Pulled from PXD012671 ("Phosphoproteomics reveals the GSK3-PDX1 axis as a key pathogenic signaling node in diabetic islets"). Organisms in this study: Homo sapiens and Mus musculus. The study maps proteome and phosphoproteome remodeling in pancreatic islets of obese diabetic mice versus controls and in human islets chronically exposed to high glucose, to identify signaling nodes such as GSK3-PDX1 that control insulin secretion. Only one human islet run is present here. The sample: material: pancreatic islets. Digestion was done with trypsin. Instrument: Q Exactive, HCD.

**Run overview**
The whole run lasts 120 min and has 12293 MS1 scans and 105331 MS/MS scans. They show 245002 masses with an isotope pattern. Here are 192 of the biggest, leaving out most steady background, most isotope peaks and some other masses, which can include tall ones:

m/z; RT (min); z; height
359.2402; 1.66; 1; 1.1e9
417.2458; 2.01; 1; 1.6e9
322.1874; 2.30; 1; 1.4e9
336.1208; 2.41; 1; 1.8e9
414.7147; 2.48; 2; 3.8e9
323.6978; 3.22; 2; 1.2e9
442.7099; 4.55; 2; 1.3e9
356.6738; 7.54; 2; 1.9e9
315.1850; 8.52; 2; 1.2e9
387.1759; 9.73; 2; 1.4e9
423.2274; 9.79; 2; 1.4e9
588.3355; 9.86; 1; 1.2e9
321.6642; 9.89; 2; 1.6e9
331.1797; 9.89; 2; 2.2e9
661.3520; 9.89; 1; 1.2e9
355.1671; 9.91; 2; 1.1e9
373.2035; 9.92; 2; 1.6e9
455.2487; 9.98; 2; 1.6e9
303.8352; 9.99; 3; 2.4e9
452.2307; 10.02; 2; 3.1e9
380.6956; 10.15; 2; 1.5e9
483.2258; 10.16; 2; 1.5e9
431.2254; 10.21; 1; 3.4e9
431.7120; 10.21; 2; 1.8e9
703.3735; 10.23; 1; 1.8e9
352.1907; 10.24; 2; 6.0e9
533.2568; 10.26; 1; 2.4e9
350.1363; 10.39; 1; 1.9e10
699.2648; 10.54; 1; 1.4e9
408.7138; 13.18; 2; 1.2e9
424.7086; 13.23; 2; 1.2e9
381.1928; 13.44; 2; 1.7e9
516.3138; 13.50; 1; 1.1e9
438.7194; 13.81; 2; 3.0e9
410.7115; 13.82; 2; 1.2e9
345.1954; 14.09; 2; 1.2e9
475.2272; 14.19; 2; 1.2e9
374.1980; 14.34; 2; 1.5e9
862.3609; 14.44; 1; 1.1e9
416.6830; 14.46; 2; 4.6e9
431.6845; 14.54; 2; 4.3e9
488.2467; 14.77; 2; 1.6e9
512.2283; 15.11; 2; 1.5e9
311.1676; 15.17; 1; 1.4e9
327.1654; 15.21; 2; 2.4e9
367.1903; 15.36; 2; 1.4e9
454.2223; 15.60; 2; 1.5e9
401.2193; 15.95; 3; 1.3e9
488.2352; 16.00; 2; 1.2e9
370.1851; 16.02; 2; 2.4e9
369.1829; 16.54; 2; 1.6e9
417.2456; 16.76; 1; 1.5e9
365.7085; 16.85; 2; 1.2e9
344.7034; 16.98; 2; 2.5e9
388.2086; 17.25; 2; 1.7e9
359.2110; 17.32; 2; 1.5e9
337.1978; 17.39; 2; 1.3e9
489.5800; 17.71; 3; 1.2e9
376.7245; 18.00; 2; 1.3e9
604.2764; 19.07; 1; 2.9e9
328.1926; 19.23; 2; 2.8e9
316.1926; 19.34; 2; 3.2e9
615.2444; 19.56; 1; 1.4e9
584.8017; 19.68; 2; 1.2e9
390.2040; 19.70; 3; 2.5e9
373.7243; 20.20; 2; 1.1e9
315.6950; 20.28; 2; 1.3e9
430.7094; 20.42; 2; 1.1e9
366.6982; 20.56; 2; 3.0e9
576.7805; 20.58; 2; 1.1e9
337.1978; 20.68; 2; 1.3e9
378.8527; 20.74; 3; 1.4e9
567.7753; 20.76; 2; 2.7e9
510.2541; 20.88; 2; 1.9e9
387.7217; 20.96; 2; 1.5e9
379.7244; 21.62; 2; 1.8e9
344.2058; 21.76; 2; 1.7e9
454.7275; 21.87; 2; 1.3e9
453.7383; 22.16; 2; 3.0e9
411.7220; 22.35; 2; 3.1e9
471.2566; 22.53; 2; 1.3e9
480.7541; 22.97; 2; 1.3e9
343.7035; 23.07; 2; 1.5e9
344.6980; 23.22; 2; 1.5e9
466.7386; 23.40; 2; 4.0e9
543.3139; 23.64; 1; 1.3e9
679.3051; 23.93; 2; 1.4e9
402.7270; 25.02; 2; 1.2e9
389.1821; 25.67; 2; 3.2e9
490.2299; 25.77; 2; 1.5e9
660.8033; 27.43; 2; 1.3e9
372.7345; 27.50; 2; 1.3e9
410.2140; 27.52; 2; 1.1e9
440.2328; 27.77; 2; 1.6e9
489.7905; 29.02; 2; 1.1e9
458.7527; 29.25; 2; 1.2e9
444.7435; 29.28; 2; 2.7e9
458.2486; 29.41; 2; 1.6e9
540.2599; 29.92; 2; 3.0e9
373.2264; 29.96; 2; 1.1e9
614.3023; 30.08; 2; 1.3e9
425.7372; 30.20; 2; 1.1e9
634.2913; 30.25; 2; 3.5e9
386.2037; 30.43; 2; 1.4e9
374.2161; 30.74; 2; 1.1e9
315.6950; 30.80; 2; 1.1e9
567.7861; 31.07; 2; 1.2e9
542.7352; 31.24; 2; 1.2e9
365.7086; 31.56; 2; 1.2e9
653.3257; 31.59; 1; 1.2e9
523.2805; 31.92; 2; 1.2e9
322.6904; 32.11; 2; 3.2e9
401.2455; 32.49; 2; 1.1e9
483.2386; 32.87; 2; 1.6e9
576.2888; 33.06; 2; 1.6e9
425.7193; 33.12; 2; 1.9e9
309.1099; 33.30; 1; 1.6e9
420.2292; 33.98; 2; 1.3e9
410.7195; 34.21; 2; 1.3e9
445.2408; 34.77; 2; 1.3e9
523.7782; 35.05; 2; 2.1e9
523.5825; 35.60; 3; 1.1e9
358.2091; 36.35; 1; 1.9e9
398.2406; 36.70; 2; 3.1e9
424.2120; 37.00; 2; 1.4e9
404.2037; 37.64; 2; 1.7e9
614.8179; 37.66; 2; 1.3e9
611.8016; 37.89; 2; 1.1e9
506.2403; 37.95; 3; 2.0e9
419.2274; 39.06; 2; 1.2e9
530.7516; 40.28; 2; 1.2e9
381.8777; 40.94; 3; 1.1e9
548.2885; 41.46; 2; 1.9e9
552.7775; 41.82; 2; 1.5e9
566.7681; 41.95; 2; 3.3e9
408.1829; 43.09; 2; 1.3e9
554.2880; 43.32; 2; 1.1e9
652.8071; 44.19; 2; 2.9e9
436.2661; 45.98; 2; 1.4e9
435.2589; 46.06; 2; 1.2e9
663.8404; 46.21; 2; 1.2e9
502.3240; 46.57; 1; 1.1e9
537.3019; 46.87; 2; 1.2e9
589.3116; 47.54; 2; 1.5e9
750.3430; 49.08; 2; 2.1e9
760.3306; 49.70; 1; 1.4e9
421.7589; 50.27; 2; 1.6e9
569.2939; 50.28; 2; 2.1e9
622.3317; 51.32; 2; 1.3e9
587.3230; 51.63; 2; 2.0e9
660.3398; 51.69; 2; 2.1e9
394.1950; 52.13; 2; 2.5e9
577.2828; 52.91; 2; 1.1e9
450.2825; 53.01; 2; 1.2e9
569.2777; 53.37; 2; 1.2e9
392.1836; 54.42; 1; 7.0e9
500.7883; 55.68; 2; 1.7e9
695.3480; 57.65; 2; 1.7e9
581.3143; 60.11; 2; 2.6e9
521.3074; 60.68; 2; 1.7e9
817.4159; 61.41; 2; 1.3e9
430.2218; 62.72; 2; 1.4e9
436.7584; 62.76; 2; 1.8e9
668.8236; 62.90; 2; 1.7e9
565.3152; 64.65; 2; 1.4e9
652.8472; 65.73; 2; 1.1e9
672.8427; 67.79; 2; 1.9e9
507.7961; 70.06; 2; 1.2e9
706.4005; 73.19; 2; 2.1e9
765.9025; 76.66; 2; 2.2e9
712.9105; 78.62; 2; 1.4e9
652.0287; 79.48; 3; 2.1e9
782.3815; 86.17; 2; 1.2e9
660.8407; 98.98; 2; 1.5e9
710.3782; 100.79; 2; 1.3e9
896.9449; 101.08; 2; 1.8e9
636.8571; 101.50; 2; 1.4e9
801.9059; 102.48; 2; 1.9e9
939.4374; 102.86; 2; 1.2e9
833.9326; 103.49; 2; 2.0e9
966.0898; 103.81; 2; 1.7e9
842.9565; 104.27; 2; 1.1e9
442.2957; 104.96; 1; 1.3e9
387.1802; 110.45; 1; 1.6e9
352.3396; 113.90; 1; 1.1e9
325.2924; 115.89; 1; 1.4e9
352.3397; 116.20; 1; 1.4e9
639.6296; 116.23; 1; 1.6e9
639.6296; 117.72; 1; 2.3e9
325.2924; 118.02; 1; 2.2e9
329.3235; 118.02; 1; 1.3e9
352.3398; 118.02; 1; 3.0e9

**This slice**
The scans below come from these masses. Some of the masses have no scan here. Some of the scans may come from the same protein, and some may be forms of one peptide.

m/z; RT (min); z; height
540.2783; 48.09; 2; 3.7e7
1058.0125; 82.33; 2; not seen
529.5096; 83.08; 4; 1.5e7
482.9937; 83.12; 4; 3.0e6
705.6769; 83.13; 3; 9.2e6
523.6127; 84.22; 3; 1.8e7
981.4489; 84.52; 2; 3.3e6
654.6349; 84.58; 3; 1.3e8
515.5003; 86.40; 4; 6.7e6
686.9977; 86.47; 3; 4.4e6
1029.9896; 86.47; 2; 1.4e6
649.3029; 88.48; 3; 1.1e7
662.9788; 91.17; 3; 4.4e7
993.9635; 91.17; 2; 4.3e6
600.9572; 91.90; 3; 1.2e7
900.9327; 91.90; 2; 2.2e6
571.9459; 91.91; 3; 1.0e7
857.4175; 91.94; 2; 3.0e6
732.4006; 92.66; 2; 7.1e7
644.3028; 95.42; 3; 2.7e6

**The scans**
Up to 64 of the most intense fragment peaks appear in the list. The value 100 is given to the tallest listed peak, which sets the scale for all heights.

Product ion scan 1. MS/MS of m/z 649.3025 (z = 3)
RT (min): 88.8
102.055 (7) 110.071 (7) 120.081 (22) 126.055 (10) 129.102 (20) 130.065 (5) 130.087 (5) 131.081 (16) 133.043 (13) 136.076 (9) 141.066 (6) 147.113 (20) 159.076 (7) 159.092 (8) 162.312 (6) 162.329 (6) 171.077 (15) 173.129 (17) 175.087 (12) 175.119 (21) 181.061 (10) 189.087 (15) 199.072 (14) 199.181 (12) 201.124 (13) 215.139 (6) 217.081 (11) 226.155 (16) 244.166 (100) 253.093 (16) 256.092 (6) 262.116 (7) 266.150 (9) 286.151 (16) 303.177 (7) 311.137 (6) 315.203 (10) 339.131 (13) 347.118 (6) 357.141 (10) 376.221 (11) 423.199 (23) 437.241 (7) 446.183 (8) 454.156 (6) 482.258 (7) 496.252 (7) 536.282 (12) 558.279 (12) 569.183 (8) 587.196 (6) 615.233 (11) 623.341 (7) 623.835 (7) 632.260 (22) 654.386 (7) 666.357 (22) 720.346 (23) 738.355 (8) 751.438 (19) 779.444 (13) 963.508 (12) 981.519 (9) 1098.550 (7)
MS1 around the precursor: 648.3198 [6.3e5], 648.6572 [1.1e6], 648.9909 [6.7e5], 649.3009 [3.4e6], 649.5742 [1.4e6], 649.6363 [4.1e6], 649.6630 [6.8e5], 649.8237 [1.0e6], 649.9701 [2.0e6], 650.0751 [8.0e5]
Marked peaks: a1 (102.055); H immonium (110.071); F immonium (120.081); y1-H2O (129.102); y1-NH3 (130.087); int(GT-CO) (131.081); int(GT-H2O) (141.066); y1 (147.113); int(GT) (159.076); W immonium (159.092); a2 (189.087); b2-H2O (199.072); b2 (217.081); y2-H2O (226.155); y2 (244.166); int(HD) (253.093); b3-H2O (256.092); b4-H2O (357.141); int(GLHD) (423.199); y8-H2O++ (482.258); y4 (496.252); b6-H2O (587.196); y6 (666.357); y12-NH3++ (720.346); y7 (779.444); y8-H2O (963.508); y8 (981.519)
Call: ESGTDDFNVW(ox)IGLHDPK
Certainty: 0.40

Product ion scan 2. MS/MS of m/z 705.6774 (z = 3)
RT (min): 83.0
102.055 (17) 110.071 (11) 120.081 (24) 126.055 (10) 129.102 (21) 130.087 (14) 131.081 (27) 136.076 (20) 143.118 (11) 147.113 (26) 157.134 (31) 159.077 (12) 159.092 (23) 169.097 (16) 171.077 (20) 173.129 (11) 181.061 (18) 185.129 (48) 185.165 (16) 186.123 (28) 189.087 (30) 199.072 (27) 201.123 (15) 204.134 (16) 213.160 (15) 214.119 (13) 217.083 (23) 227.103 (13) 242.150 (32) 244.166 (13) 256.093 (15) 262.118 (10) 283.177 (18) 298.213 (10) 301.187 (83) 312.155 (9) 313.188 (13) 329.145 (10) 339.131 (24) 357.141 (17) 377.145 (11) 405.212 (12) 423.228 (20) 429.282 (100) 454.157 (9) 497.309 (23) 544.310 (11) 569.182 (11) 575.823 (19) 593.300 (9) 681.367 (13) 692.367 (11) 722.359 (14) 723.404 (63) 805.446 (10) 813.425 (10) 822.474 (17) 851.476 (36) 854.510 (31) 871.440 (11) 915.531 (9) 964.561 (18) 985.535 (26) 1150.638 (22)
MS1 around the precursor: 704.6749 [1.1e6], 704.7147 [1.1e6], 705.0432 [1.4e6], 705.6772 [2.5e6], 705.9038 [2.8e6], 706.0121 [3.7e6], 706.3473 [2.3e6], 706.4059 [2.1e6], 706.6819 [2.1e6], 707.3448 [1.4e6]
Marked peaks: a1 (102.055); H immonium (110.071); F immonium (120.081); y1-H2O (129.102); y1-NH3 (130.087); y1 (147.113); W immonium (159.092); a2 (189.087); b2-H2O (199.072); b2 (217.083); b3-H2O (256.093); b4-H2O (357.141); int(DFN) (377.145); y3 (429.282); y4 (544.310); y9++ (575.823); y5 (681.367); y13++ (813.425); y7 (851.476); y8 (964.561); y9 (1150.638)
Call: ESGTDDFNVWIGLHDPK(cam)K
Certainty: 0.70

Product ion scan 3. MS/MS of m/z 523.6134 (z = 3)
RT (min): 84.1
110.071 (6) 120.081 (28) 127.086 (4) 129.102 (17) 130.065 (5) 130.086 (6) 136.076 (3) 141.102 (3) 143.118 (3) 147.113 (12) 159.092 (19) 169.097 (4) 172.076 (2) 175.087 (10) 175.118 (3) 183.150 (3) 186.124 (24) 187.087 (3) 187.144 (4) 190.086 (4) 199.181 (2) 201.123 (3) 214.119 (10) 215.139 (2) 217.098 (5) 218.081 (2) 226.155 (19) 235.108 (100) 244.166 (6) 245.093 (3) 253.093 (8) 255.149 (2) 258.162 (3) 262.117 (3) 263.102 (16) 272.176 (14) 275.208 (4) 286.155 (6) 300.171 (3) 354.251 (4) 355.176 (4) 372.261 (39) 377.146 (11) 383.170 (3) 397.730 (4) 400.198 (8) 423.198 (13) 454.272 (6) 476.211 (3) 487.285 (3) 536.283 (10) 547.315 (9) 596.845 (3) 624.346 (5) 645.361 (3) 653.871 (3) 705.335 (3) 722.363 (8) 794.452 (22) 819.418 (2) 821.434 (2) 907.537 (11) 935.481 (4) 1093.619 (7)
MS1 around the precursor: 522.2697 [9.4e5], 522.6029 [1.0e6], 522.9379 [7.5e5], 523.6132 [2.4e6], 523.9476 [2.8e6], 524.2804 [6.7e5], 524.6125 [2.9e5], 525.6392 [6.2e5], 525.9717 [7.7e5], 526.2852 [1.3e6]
Marked peaks: H immonium (110.071); F immonium (120.081); y1-H2O (129.102); y1-NH3 (130.086); y1 (147.113); W immonium (159.092); int(NV-CO) (186.124); int(NV) (214.119); int(PK) (226.155); a2 (235.108); b2-H2O (245.093); int(HD) (253.093); int(VW-CO) (258.162); int(FN) (262.117); b2 (263.102); int(WI-CO) (272.176); y2 (275.208); int(VW) (286.155); int(WI) (300.171); y3-H2O (354.251); y3 (372.261); b3 (377.146); y7++ (397.730); int(NVW) (400.198); int(GLHD) (423.198); y8++ (454.272); b4 (476.211); y4 (487.285); y9++ (547.315); y10++ (596.845); y5 (624.346); y11++ (653.871); y7 (794.452); y8 (907.537); y9 (1093.619)
Call: DFNVWIGLHDPKK
Certainty: 0.99

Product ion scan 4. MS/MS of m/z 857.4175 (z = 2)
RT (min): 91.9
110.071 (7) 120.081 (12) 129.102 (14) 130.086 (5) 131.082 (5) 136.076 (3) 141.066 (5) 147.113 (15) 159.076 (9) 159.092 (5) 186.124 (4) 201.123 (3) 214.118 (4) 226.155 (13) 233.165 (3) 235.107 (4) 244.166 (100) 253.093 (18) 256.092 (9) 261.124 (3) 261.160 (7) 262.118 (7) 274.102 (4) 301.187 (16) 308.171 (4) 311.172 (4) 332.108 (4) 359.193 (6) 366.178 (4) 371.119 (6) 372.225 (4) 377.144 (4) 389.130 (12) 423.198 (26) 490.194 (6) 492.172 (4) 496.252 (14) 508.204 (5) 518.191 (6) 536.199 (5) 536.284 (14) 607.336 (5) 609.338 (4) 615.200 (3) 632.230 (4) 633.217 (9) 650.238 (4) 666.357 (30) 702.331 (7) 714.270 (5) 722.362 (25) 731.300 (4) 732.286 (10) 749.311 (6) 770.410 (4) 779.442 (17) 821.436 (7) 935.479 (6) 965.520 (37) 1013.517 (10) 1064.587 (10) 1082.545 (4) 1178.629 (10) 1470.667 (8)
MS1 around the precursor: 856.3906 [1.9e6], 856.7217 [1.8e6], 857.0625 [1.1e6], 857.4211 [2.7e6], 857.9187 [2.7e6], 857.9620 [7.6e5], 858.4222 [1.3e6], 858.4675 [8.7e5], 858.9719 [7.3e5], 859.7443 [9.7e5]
Marked peaks: H immonium (110.071); F immonium (120.081); y1-H2O (129.102); y1-NH3 (130.086); a2 (131.082); b2-H2O (141.066); y1 (147.113); b2 (159.076); W immonium (159.092); int(NV-CO) (186.124); int(NV) (214.118); y2-H2O (226.155); y2 (244.166); int(HD) (253.093); b3-H2O (256.092); int(FN) (262.118); b3 (274.102); int(GLH) (308.171); int(TDD) (332.108); y3 (359.193); int(LHD) (366.178); b4-H2O (371.119); int(DFN) (377.144); b4 (389.130); int(GLHD) (423.198); int(DDFN) (492.172); y4 (496.252); a5 (508.204); b5-H2O (518.191); b5 (536.199); y5 (609.338); b6-H2O (632.230); b6-NH3 (633.217); b6 (650.238); y6 (666.357); b7-H2O (731.300); b7-NH3 (732.286); b7 (749.311); y7 (779.442); y8 (965.520); y9 (1064.587); y10 (1178.629); b13 (1470.667)
Call: GTDDFNVWIGLHDPK
Certainty: 0.99

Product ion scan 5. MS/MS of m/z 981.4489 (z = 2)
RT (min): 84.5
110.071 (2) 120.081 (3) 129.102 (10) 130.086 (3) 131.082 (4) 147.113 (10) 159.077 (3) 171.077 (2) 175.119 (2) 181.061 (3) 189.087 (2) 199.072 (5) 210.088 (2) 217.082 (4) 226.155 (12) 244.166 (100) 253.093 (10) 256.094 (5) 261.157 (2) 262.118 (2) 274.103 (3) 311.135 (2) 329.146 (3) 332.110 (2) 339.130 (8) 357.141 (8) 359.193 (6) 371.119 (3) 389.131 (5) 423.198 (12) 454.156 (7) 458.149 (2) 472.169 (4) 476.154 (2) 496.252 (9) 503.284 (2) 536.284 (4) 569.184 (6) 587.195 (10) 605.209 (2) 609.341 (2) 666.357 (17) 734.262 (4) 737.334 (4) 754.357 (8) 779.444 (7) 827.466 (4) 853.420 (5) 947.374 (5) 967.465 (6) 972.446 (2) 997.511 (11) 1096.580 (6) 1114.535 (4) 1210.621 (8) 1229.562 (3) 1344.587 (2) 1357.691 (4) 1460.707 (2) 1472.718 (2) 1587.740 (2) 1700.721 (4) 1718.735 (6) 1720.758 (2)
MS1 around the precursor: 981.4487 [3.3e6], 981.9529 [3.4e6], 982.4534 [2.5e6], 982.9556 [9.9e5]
Against scan 4, this peptide measures about 248.06 Da heavier. Shared peaks include that scan's y1, y2, y3, y4, y5, y6 and y7. Shifted by that mass: that scan's b13 to 1718.735 (b15 here).
Marked peaks: H immonium (110.071); F immonium (120.081); y1-H2O (129.102); y1-NH3 (130.086); int(GT-CO) (131.082); y1 (147.113); int(GT) (159.077); a2 (189.087); b2-H2O (199.072); b2 (217.082); y2-H2O (226.155); y2 (244.166); int(HD) (253.093); b3-H2O (256.094); int(FN) (262.118); b3 (274.103); int(TDD) (332.110); b4-H2O (357.141); y3 (359.193); int(GTDD) (389.131); int(GLHD) (423.198); b5-H2O (472.169); y4 (496.252); b6-H2O (587.195); b6 (605.209); y5 (609.341); y6 (666.357); b7-H2O (734.262); y7 (779.444); b9-H2O (947.374); precursor-H2O++ (972.446); y8 (997.511); y9 (1096.580); y10 (1210.621); y11 (1357.691); y12 (1472.718); y13 (1587.740); b15-H2O (1700.721); b15 (1718.735)
Call: ESGTDDFNVW(diox)IGLHDPK
Certainty: 0.90

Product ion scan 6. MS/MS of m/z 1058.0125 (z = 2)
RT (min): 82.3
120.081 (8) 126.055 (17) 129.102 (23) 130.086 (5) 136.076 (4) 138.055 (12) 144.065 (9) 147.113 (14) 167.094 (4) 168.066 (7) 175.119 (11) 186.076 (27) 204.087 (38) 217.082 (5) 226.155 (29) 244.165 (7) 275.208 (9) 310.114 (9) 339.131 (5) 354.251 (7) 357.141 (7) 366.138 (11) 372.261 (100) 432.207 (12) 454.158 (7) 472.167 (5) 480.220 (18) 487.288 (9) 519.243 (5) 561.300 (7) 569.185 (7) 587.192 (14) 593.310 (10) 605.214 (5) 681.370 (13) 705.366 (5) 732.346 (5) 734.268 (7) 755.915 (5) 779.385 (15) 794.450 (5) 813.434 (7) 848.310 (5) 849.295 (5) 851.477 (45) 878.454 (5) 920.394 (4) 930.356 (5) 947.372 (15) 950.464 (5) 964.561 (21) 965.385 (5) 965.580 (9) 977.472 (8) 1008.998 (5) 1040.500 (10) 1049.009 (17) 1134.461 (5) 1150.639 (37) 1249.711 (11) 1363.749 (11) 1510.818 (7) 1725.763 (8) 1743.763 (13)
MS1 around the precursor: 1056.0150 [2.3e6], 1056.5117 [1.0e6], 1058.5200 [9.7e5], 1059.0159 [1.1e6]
Against scan 3, the neutral mass is about 546.19 Da heavier. Shared peaks include scan 3's y1, y2, y3 and y4.
Marked peaks: F immonium (120.081); y1-H2O (129.102); y1-NH3 (130.086); y1 (147.113); b2 (217.082); int(PK) (226.155); y2 (275.208); int(H(cam)D) (310.114); y3-H2O (354.251); b4-H2O (357.141); y3 (372.261); b5-H2O (472.167); int(GLH(cam)D) (480.220); y4 (487.288); b6-H2O (587.192); y5 (681.370); b7-H2O (734.268); y12++ (755.915); y6 (794.450); y13++ (813.434); b8-H2O (848.310); b8-NH3 (849.295); y7 (851.477); b9-H2O (947.372); y8 (964.561); b9 (965.385); precursor-H2O++ (1049.009); y9 (1150.639); y10 (1249.711); y11 (1363.749); y12 (1510.818); b15-H2O (1725.763); b15 (1743.763)
Call: ESGTDDFNVWIGLH(cam)DPKK
Certainty: 0.90

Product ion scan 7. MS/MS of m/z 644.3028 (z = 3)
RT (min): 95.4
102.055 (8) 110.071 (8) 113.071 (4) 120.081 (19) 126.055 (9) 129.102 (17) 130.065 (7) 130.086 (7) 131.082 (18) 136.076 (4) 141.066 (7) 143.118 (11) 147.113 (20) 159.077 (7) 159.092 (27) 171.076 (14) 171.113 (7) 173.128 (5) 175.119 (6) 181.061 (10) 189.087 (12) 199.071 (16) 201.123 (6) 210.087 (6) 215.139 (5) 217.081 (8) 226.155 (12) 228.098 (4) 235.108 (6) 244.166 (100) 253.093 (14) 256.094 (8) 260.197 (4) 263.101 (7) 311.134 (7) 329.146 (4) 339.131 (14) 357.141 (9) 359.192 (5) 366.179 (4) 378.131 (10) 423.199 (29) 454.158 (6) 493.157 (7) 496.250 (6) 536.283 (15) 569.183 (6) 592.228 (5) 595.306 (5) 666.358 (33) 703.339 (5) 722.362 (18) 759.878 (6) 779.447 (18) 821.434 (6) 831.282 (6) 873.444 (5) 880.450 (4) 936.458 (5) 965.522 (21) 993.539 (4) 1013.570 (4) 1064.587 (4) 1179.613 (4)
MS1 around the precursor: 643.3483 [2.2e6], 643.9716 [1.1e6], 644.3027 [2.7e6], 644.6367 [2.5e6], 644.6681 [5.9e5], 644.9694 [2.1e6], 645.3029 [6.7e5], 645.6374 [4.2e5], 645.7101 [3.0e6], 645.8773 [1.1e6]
Compared with scan 5, this peptide measures about 31.00 Da lighter. The peaks in common include that scan's b2, y1, y2, y3, y4, y6 and y7. Shifted by that mass: that scan's y10 to 1179.613.
Marked peaks: a1 (102.055); H immonium (110.071); F immonium (120.081); y1-H2O (129.102); y1-NH3 (130.086); int(GT-CO) (131.082); int(GT-H2O) (141.066); int(IG-CO) (143.118); y1 (147.113); int(GT) (159.077); W immonium (159.092); int(IG) (171.113); a2 (189.087); b2-H2O (199.071); b2 (217.081); y2-H2O (226.155); int(DF-CO) (235.108); y2 (244.166); int(HD) (253.093); b3-H2O (256.094); int(DF) (263.101); b4-H2O (357.141); y3 (359.192); int(LHD) (366.179); int(DDF) (378.131); int(GLHD) (423.199); int(DDFN(deam)) (493.157); y4 (496.250); y6 (666.358); y7 (779.447); y8 (965.522); y9 (1064.587); y10 (1179.613)
Call: ESGTDDFN(deam)VWIGLHDPK
Certainty: 0.75
Alternative assignments: ESGTDDFNVWIGLHDPK as its M+1 isotope (confidence 0.25)
Either deamidation, or the instrument picked a heavier isotope.

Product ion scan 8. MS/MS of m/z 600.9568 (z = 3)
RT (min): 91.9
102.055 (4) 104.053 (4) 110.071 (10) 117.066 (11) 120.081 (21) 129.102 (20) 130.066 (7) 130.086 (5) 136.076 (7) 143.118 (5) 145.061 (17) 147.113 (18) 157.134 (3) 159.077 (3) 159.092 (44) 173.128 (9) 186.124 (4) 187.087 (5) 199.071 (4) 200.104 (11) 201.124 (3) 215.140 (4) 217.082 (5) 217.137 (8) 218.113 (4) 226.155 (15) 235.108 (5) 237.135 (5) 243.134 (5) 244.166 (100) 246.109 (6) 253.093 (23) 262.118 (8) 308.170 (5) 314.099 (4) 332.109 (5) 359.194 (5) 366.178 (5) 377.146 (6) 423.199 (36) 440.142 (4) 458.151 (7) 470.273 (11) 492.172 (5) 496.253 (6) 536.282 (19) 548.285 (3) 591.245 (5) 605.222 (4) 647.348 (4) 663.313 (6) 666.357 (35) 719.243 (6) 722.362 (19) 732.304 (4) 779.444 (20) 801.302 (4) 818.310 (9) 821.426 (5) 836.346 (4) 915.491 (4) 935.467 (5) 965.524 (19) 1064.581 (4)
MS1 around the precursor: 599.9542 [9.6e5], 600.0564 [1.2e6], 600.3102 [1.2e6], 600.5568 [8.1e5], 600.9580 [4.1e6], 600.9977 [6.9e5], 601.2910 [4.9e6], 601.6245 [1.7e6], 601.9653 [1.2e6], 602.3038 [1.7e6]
Compared with scan 4, this peptide measures about 87.03 Da heavier. Shared peaks include that scan's y1, y2, y3, y4, y6, y7, y8 and y9. Shifted by that mass: that scan's b2 to 246.109 (b3 here), b7 to 836.346 (b8 here).
Marked peaks: H immonium (110.071); a2 (117.066); F immonium (120.081); y1-H2O (129.102); y1-NH3 (130.086); b2 (145.061); y1 (147.113); int(GT) (159.077); W immonium (159.092); int(TD-H2O) (199.071); int(TD) (217.082); a3 (218.113); y2-H2O (226.155); y2 (244.166); b3 (246.109); int(HD) (253.093); int(FN) (262.118); int(TDD-H2O) (314.099); int(TDD) (332.109); y3 (359.194); int(LHD) (366.178); int(DFN) (377.146); int(GLHD) (423.199); b5-H2O (458.151); int(DDFN) (492.172); y4 (496.253); b6-H2O (605.222); y6 (666.357); y7 (779.444); b8 (836.346); y8 (965.524); y9 (1064.581)
Call: SGTDDFNVWIGLHDPK
Certainty: 0.99

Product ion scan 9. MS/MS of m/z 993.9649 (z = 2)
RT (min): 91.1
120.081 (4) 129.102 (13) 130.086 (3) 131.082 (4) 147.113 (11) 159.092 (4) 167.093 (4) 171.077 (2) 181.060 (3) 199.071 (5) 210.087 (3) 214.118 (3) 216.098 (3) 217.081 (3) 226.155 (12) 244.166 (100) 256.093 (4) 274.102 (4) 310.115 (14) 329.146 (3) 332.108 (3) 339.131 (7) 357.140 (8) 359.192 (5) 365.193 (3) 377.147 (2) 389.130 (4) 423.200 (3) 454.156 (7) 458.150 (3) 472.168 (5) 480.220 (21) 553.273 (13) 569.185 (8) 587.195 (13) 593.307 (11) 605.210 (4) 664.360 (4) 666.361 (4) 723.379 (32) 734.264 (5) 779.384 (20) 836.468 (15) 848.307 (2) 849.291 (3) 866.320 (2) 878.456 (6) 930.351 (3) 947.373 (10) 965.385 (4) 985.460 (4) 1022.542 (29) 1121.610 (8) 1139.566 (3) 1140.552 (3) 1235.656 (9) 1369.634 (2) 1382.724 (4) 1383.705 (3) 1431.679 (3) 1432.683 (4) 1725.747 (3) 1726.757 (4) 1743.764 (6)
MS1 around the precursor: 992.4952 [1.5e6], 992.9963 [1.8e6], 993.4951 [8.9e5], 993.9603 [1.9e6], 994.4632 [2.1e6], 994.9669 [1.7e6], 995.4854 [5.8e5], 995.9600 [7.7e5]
Relative to scan 5, this peptide measures about 25.03 Da heavier. Recurring here: scan 5's b2, b3, b6, y1, y2 and y3. Moved by the same mass: that scan's b15 to 1743.764, y8 to 1022.542, y9 to 1121.610, y10 to 1235.656, y11 to 1382.724.
Marked peaks: F immonium (120.081); y1-H2O (129.102); y1-NH3 (130.086); y1 (147.113); W immonium (159.092); b2-H2O (199.071); int(NV) (214.118); b2 (217.081); y2-H2O (226.155); y2 (244.166); b3-H2O (256.093); b3 (274.102); int(H(cam)D) (310.115); int(TDD) (332.108); b4-H2O (357.140); y3 (359.192); int(GLH(cam)) (365.193); int(DFN) (377.147); int(GTDD) (389.130); int(LH(cam)D) (423.200); b5-H2O (472.168); int(GLH(cam)D) (480.220); y4 (553.273); b6-H2O (587.195); b6 (605.210); y5 (666.361); y6 (723.379); b7-H2O (734.264); y7 (836.468); b8-H2O (848.307); b8-NH3 (849.291); b8 (866.320); b9-H2O (947.373); b9 (965.385); precursor-NH3++ (985.460); y8 (1022.542); y9 (1121.610); y10 (1235.656); y11 (1382.724); b15-H2O (1725.747); b15-H2O iso1 (1726.757); b15 (1743.764)
Call: ESGTDDFNVWIGLH(cam)DPK
Certainty: 0.90

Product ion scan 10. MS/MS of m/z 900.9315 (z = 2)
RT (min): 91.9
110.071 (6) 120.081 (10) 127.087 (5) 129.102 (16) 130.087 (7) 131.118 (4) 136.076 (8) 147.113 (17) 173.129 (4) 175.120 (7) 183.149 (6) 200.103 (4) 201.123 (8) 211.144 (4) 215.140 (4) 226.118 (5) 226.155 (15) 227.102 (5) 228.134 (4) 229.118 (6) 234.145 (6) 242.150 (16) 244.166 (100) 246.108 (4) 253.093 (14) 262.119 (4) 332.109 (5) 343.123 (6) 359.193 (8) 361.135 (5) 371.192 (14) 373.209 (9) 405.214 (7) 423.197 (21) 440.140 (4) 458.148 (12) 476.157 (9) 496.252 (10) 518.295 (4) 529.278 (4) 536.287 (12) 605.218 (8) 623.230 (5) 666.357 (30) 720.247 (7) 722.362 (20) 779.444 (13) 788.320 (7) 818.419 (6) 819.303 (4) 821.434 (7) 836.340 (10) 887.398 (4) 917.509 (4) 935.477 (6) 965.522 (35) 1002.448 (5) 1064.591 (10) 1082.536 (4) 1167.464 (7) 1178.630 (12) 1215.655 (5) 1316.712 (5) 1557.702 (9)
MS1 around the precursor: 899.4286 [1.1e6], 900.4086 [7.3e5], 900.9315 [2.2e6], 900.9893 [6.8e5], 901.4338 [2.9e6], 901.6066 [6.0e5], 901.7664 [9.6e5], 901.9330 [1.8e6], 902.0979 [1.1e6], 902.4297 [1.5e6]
The same neutral mass as scan 8, in a different charge state and at about the same time. Shared peaks include scan 8's y1, y2, y3, y4, y6, y7, y8 and y9.
Marked peaks: H immonium (110.071); F immonium (120.081); y1-H2O (129.102); y1-NH3 (130.087); y1 (147.113); y2-H2O (226.155); y2 (244.166); b3 (246.108); int(HD) (253.093); int(FN) (262.119); int(TDD) (332.109); b4-H2O (343.123); y3 (359.193); b4 (361.135); int(GLHD) (423.197); b5-H2O (458.148); y4 (496.252); b6-H2O (605.218); b6 (623.230); y6 (666.357); b7-NH3 (720.247); y7 (779.444); b8 (836.340); y8 (965.522); y9 (1064.591); y10 (1178.630); b14 (1557.702)
Call: SGTDDFNVWIGLHDPK
Certainty: 0.99

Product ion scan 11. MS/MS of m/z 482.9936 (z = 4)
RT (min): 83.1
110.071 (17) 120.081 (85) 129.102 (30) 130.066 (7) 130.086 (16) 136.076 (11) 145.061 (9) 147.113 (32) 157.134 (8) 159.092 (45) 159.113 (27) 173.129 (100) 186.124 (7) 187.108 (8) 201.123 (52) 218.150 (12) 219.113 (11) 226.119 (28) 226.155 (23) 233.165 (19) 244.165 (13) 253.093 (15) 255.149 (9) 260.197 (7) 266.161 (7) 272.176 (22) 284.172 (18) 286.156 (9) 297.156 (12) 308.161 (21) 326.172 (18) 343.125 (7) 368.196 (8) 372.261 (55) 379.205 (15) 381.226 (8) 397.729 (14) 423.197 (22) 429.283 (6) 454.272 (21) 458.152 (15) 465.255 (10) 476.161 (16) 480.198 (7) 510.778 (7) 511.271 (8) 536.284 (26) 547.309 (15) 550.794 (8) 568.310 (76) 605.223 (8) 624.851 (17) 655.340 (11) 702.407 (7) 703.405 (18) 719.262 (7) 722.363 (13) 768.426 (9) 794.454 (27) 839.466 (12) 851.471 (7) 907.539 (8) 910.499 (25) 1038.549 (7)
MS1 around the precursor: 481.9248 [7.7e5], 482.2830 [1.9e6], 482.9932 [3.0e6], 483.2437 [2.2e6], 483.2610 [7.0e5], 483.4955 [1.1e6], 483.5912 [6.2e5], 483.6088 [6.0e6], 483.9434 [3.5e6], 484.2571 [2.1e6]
Compared with scan 8, this peptide measures about 128.10 Da heavier. The peaks in common include that scan's b2 and y1. Shifted by that mass: that scan's y2 to 372.261 (y3 here), y6 to 794.454 (y7 here), y7 to 907.539 (y8 here).
Marked peaks: H immonium (110.071); F immonium (120.081); y1-H2O (129.102); y1-NH3 (130.086); b2 (145.061); y1 (147.113); W immonium (159.092); b4-H2O (343.125); y3 (372.261); y7++ (397.729); int(GLHD) (423.197); y8++ (454.272); b5-H2O (458.152); b5 (476.161); y9++ (547.309); b6-H2O (605.223); b7-H2O (719.262); y7 (794.454); y8 (907.539)
Call: SGTDDFNVWIGLHDPKK
Certainty: 0.90

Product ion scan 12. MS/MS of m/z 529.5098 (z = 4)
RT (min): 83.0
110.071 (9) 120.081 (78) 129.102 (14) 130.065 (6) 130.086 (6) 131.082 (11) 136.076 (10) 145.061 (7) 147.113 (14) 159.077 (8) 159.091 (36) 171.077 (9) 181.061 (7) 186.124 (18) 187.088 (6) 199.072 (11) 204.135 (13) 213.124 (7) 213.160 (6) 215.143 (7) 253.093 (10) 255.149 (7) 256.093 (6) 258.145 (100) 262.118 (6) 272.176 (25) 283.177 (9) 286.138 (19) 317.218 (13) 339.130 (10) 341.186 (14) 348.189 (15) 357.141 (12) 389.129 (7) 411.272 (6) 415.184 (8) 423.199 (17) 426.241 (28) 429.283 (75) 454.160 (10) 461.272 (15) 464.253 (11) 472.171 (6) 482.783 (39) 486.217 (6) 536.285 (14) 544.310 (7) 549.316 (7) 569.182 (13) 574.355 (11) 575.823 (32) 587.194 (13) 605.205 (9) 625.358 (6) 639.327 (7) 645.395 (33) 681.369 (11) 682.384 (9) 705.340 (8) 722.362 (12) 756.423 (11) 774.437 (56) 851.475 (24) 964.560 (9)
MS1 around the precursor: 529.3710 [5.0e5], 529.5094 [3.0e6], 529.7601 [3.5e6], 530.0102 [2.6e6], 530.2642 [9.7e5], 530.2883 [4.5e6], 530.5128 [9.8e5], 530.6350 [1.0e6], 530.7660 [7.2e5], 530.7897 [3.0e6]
Same neutral mass as scan 6, in a different charge state. A modification may sit on another residue here, which would move the fragments between the two sites. Shared peaks include scan 6's y1, y5, y7 and y8.
Marked peaks: H immonium (110.071); F immonium (120.081); y1-H2O (129.102); y1-NH3 (130.086); int(GT-CO) (131.082); int(SG) (145.061); y1 (147.113); int(GT) (159.077); W immonium (159.091); b2-H2O (199.072); y3++ (215.143); int(HD) (253.093); b3-H2O (256.093); int(FN) (262.118); int(PK(cam)) (283.177); y5++ (341.186); b4-H2O (357.141); int(GTDD) (389.129); y3-H2O (411.272); int(GLHD) (423.199); y7++ (426.241); y3 (429.283); b5-H2O (472.171); y8++ (482.783); y4 (544.310); y9++ (575.823); b6-H2O (587.194); b6 (605.205); y10++ (625.358); y5 (681.369); y11++ (682.384); y7 (851.475); y8 (964.560)
Call: ESGTDDFNVWIGLHDPK(cam)K
Certainty: 0.70

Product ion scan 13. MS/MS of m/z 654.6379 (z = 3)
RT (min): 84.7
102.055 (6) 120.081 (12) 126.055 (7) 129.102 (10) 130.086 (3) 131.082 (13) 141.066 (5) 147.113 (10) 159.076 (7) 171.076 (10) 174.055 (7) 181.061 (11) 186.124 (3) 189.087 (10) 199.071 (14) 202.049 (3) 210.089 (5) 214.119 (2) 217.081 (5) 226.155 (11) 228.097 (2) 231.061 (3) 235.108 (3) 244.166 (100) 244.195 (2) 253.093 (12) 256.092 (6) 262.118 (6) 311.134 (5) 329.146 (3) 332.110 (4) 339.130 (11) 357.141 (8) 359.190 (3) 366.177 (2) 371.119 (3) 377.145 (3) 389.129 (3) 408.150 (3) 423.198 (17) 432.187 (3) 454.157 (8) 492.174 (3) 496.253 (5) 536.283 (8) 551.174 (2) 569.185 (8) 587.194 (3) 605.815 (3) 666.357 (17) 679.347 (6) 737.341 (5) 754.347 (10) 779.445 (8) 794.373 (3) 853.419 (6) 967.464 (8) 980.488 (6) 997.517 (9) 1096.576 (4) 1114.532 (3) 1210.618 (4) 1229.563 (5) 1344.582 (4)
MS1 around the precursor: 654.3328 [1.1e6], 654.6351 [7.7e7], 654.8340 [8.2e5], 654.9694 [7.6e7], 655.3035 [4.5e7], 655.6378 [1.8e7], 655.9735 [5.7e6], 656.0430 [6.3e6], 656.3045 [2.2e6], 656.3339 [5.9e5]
Same neutral mass as scan 5, in a different charge state and at about the same time. Shared peaks include that scan's y2, y3, y4, y6, y7, y8, y9 and y10.
Marked peaks: a1 (102.055); F immonium (120.081); y1-H2O (129.102); y1-NH3 (130.086); int(GT-CO) (131.082); int(GT-H2O) (141.066); y1 (147.113); int(GT) (159.076); int(NV-CO) (186.124); a2 (189.087); b2-H2O (199.071); int(NV) (214.119); b2 (217.081); y2-H2O (226.155); int(DD) (231.061); y2 (244.166); int(HD) (253.093); b3-H2O (256.092); int(FN) (262.118); int(TDD) (332.110); b4-H2O (357.141); y3 (359.190); int(LHD) (366.177); int(DFN) (377.145); int(GTDD) (389.129); int(GLHD) (423.198); int(NVW(diox)) (432.187); int(DDFN) (492.174); y4 (496.253); b6-H2O (587.194); y10++ (605.815); y6 (666.357); y11++ (679.347); y7 (779.445); y13++ (794.373); y8-NH3 (980.488); y8 (997.517); y9 (1096.576); y10 (1210.618)
Call: ESGTDDFNVW(diox)IGLHDPK
Certainty: 0.90

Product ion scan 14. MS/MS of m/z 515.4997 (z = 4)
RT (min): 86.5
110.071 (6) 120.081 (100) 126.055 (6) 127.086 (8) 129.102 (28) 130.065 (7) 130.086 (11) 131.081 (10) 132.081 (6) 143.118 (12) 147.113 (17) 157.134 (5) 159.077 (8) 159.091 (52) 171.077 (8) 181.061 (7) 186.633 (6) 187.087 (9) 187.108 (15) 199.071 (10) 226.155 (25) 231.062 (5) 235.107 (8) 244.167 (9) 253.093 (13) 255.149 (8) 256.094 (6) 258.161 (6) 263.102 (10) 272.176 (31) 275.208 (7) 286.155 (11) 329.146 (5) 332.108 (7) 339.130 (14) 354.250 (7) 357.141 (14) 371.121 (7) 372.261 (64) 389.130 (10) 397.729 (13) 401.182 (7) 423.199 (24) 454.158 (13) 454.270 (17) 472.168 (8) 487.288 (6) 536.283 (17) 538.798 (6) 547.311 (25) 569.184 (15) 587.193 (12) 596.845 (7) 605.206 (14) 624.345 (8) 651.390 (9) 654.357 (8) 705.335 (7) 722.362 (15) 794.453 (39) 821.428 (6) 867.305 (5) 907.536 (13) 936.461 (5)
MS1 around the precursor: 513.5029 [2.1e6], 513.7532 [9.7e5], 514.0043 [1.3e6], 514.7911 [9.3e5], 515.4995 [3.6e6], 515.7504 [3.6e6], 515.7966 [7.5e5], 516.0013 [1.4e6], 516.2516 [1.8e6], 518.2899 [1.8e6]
Against scan 6, the neutral mass is about 56.04 Da lighter. Shared peaks include scan 6's y1, y2, y3 and y4.
Marked peaks: H immonium (110.071); F immonium (120.081); y1-H2O (129.102); y1-NH3 (130.086); int(GT-CO) (131.081); y1 (147.113); int(GT) (159.077); W immonium (159.091); y3++ (186.633); b2-H2O (199.071); int(PK) (226.155); int(DD) (231.062); int(DF-CO) (235.107); int(HD) (253.093); b3-H2O (256.094); int(VW-CO) (258.161); int(DF) (263.102); y2 (275.208); int(VW) (286.155); int(TDD) (332.108); y3-H2O (354.250); b4-H2O (357.141); y3 (372.261); int(GTDD) (389.130); y7++ (397.729); int(N(deam)VW) (401.182); int(GLHD) (423.199); y8++ (454.270); b5-H2O (472.168); y4 (487.288); y9-NH3++ (538.798); y9++ (547.311); b6-H2O (587.193); y10++ (596.845); b6 (605.206); y5 (624.345); y11++ (654.357); y7 (794.453); b8 (867.305); y8 (907.536)
Call: ESGTDDFN(deam)VWIGLHDPKK
Certainty: 0.98

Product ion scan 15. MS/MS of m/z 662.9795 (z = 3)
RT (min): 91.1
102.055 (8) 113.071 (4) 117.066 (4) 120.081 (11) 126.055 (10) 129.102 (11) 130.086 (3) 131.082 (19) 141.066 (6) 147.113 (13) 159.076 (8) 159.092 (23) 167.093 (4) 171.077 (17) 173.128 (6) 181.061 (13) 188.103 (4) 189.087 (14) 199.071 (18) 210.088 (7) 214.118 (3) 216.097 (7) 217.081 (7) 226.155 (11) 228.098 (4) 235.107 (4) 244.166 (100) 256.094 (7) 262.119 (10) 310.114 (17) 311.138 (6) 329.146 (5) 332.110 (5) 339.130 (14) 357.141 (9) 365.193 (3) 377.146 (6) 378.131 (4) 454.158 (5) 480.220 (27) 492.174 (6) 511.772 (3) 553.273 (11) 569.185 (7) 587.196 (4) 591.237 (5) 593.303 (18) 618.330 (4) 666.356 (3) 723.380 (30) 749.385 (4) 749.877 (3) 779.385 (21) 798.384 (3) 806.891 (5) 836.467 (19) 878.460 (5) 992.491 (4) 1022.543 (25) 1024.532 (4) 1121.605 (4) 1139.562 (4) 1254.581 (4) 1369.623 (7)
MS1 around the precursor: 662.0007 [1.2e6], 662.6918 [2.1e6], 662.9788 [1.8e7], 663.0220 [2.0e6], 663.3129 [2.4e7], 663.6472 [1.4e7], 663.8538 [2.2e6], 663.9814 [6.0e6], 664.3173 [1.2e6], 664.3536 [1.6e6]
Same neutral mass as scan 9, at another charge and at about the same time. The peaks in common include scan 9's y1, y2, y4, y5, y6, y7, y8 and y9.
Marked peaks: a1 (102.055); F immonium (120.081); y1-H2O (129.102); y1-NH3 (130.086); int(GT-CO) (131.082); int(GT-H2O) (141.066); y1 (147.113); int(GT) (159.076); W immonium (159.092); a2 (189.087); b2-H2O (199.071); int(NV) (214.118); b2 (217.081); y2-H2O (226.155); y2 (244.166); b3-H2O (256.094); int(FN) (262.119); int(H(cam)D) (310.114); int(TDD) (332.110); b4-H2O (357.141); int(GLH(cam)) (365.193); int(DFN) (377.146); int(DDF) (378.131); int(GLH(cam)D) (480.220); int(DDFN) (492.174); y8++ (511.772); y4 (553.273); b6-H2O (587.196); y10++ (618.330); y5 (666.356); y6 (723.380); y12++ (749.385); y13-NH3++ (798.384); y13++ (806.891); y7 (836.467); y8 (1022.543); y9 (1121.605)
Call: ESGTDDFNVWIGLH(cam)DPK
Certainty: 0.70
Alternative assignments: ESGTDDFNVWIGLHD(cam)PK (confidence 0.05)
The site of the modification is ambiguous.

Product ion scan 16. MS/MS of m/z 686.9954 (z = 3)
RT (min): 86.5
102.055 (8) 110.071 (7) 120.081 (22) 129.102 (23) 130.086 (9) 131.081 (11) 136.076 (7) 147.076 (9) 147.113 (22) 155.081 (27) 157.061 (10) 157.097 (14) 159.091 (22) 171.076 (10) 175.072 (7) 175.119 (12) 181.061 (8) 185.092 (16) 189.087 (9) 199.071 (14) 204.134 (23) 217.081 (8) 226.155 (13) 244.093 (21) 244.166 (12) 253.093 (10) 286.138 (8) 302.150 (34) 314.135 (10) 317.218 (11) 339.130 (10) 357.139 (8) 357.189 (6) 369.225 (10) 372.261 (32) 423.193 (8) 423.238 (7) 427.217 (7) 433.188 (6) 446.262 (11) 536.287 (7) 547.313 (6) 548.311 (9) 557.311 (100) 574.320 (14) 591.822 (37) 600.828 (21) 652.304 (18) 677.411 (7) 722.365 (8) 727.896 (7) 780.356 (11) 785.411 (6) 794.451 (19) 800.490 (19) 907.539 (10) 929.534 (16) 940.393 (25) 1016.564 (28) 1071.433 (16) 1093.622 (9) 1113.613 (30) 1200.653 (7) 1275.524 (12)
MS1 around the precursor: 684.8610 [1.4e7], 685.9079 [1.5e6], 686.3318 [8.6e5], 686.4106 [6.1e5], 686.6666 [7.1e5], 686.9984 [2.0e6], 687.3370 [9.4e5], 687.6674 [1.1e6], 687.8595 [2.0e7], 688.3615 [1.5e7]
Same neutral mass as scan 14, in a different charge state and at about the same time. The peaks in common include that scan's y1, y3, y7, y8 and y9++.
Marked peaks: a1 (102.055); H immonium (110.071); F immonium (120.081); y1-H2O (129.102); y1-NH3 (130.086); y1 (147.113); W immonium (159.091); a2 (189.087); b2-H2O (199.071); b2 (217.081); b4-H2O (357.139); y6++ (369.225); y3 (372.261); y9++ (547.313); y12++ (727.896); y13++ (785.411); y7 (794.451); y8 (907.539); y9 (1093.622)
Call: ESGTDDFN(deam)VWIGLHDPKK
Certainty: 0.95

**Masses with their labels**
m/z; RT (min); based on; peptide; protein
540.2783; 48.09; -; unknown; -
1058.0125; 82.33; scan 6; ESGTDDFNVWIGLH(cam)DPKK; REG1A
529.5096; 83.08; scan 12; ESGTDDFNVWIGLHDPK(cam)K (uncertain); REG1A, if the peptide is right
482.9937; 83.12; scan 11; SGTDDFNVWIGLHDPKK; REG1A
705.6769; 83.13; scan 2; ESGTDDFNVWIGLHDPK(cam)K (uncertain); REG1A, if the peptide is right
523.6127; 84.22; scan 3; DFNVWIGLHDPKK; REG1A
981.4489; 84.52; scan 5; ESGTDDFNVW(diox)IGLHDPK; REG1A
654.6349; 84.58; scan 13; ESGTDDFNVW(diox)IGLHDPK; REG1A
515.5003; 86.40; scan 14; ESGTDDFN(deam)VWIGLHDPKK; REG1A
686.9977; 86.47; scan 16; ESGTDDFN(deam)VWIGLHDPKK; REG1A
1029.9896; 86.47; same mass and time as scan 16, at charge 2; ESGTDDFN(deam)VWIGLHDPKK; REG1A
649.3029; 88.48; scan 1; ESGTDDFNVW(ox)IGLHDPK (only a guess); REG1A, if the peptide is right
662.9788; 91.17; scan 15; ESGTDDFNVWIGLH(cam)DPK (uncertain); REG1A, if the peptide is right
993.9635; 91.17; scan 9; ESGTDDFNVWIGLH(cam)DPK; REG1A
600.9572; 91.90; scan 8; SGTDDFNVWIGLHDPK; REG1A
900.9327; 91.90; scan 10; SGTDDFNVWIGLHDPK; REG1A
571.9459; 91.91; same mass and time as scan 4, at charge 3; GTDDFNVWIGLHDPK; REG1A
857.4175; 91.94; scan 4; GTDDFNVWIGLHDPK; REG1A
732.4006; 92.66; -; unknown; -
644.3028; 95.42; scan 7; ESGTDDFN(deam)VWIGLHDPK (uncertain); REG1A

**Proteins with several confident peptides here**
- Scans 3, 4, 5, 6, 7, 8, 9, 10, 11, 13, 14 and 16: 6 peptides of Lithostathine-1-alpha (REG1A, P05451). These scans cover residues 90-107 of its 166 residues. Scans 1, 2, 12 and 15 may belong here too.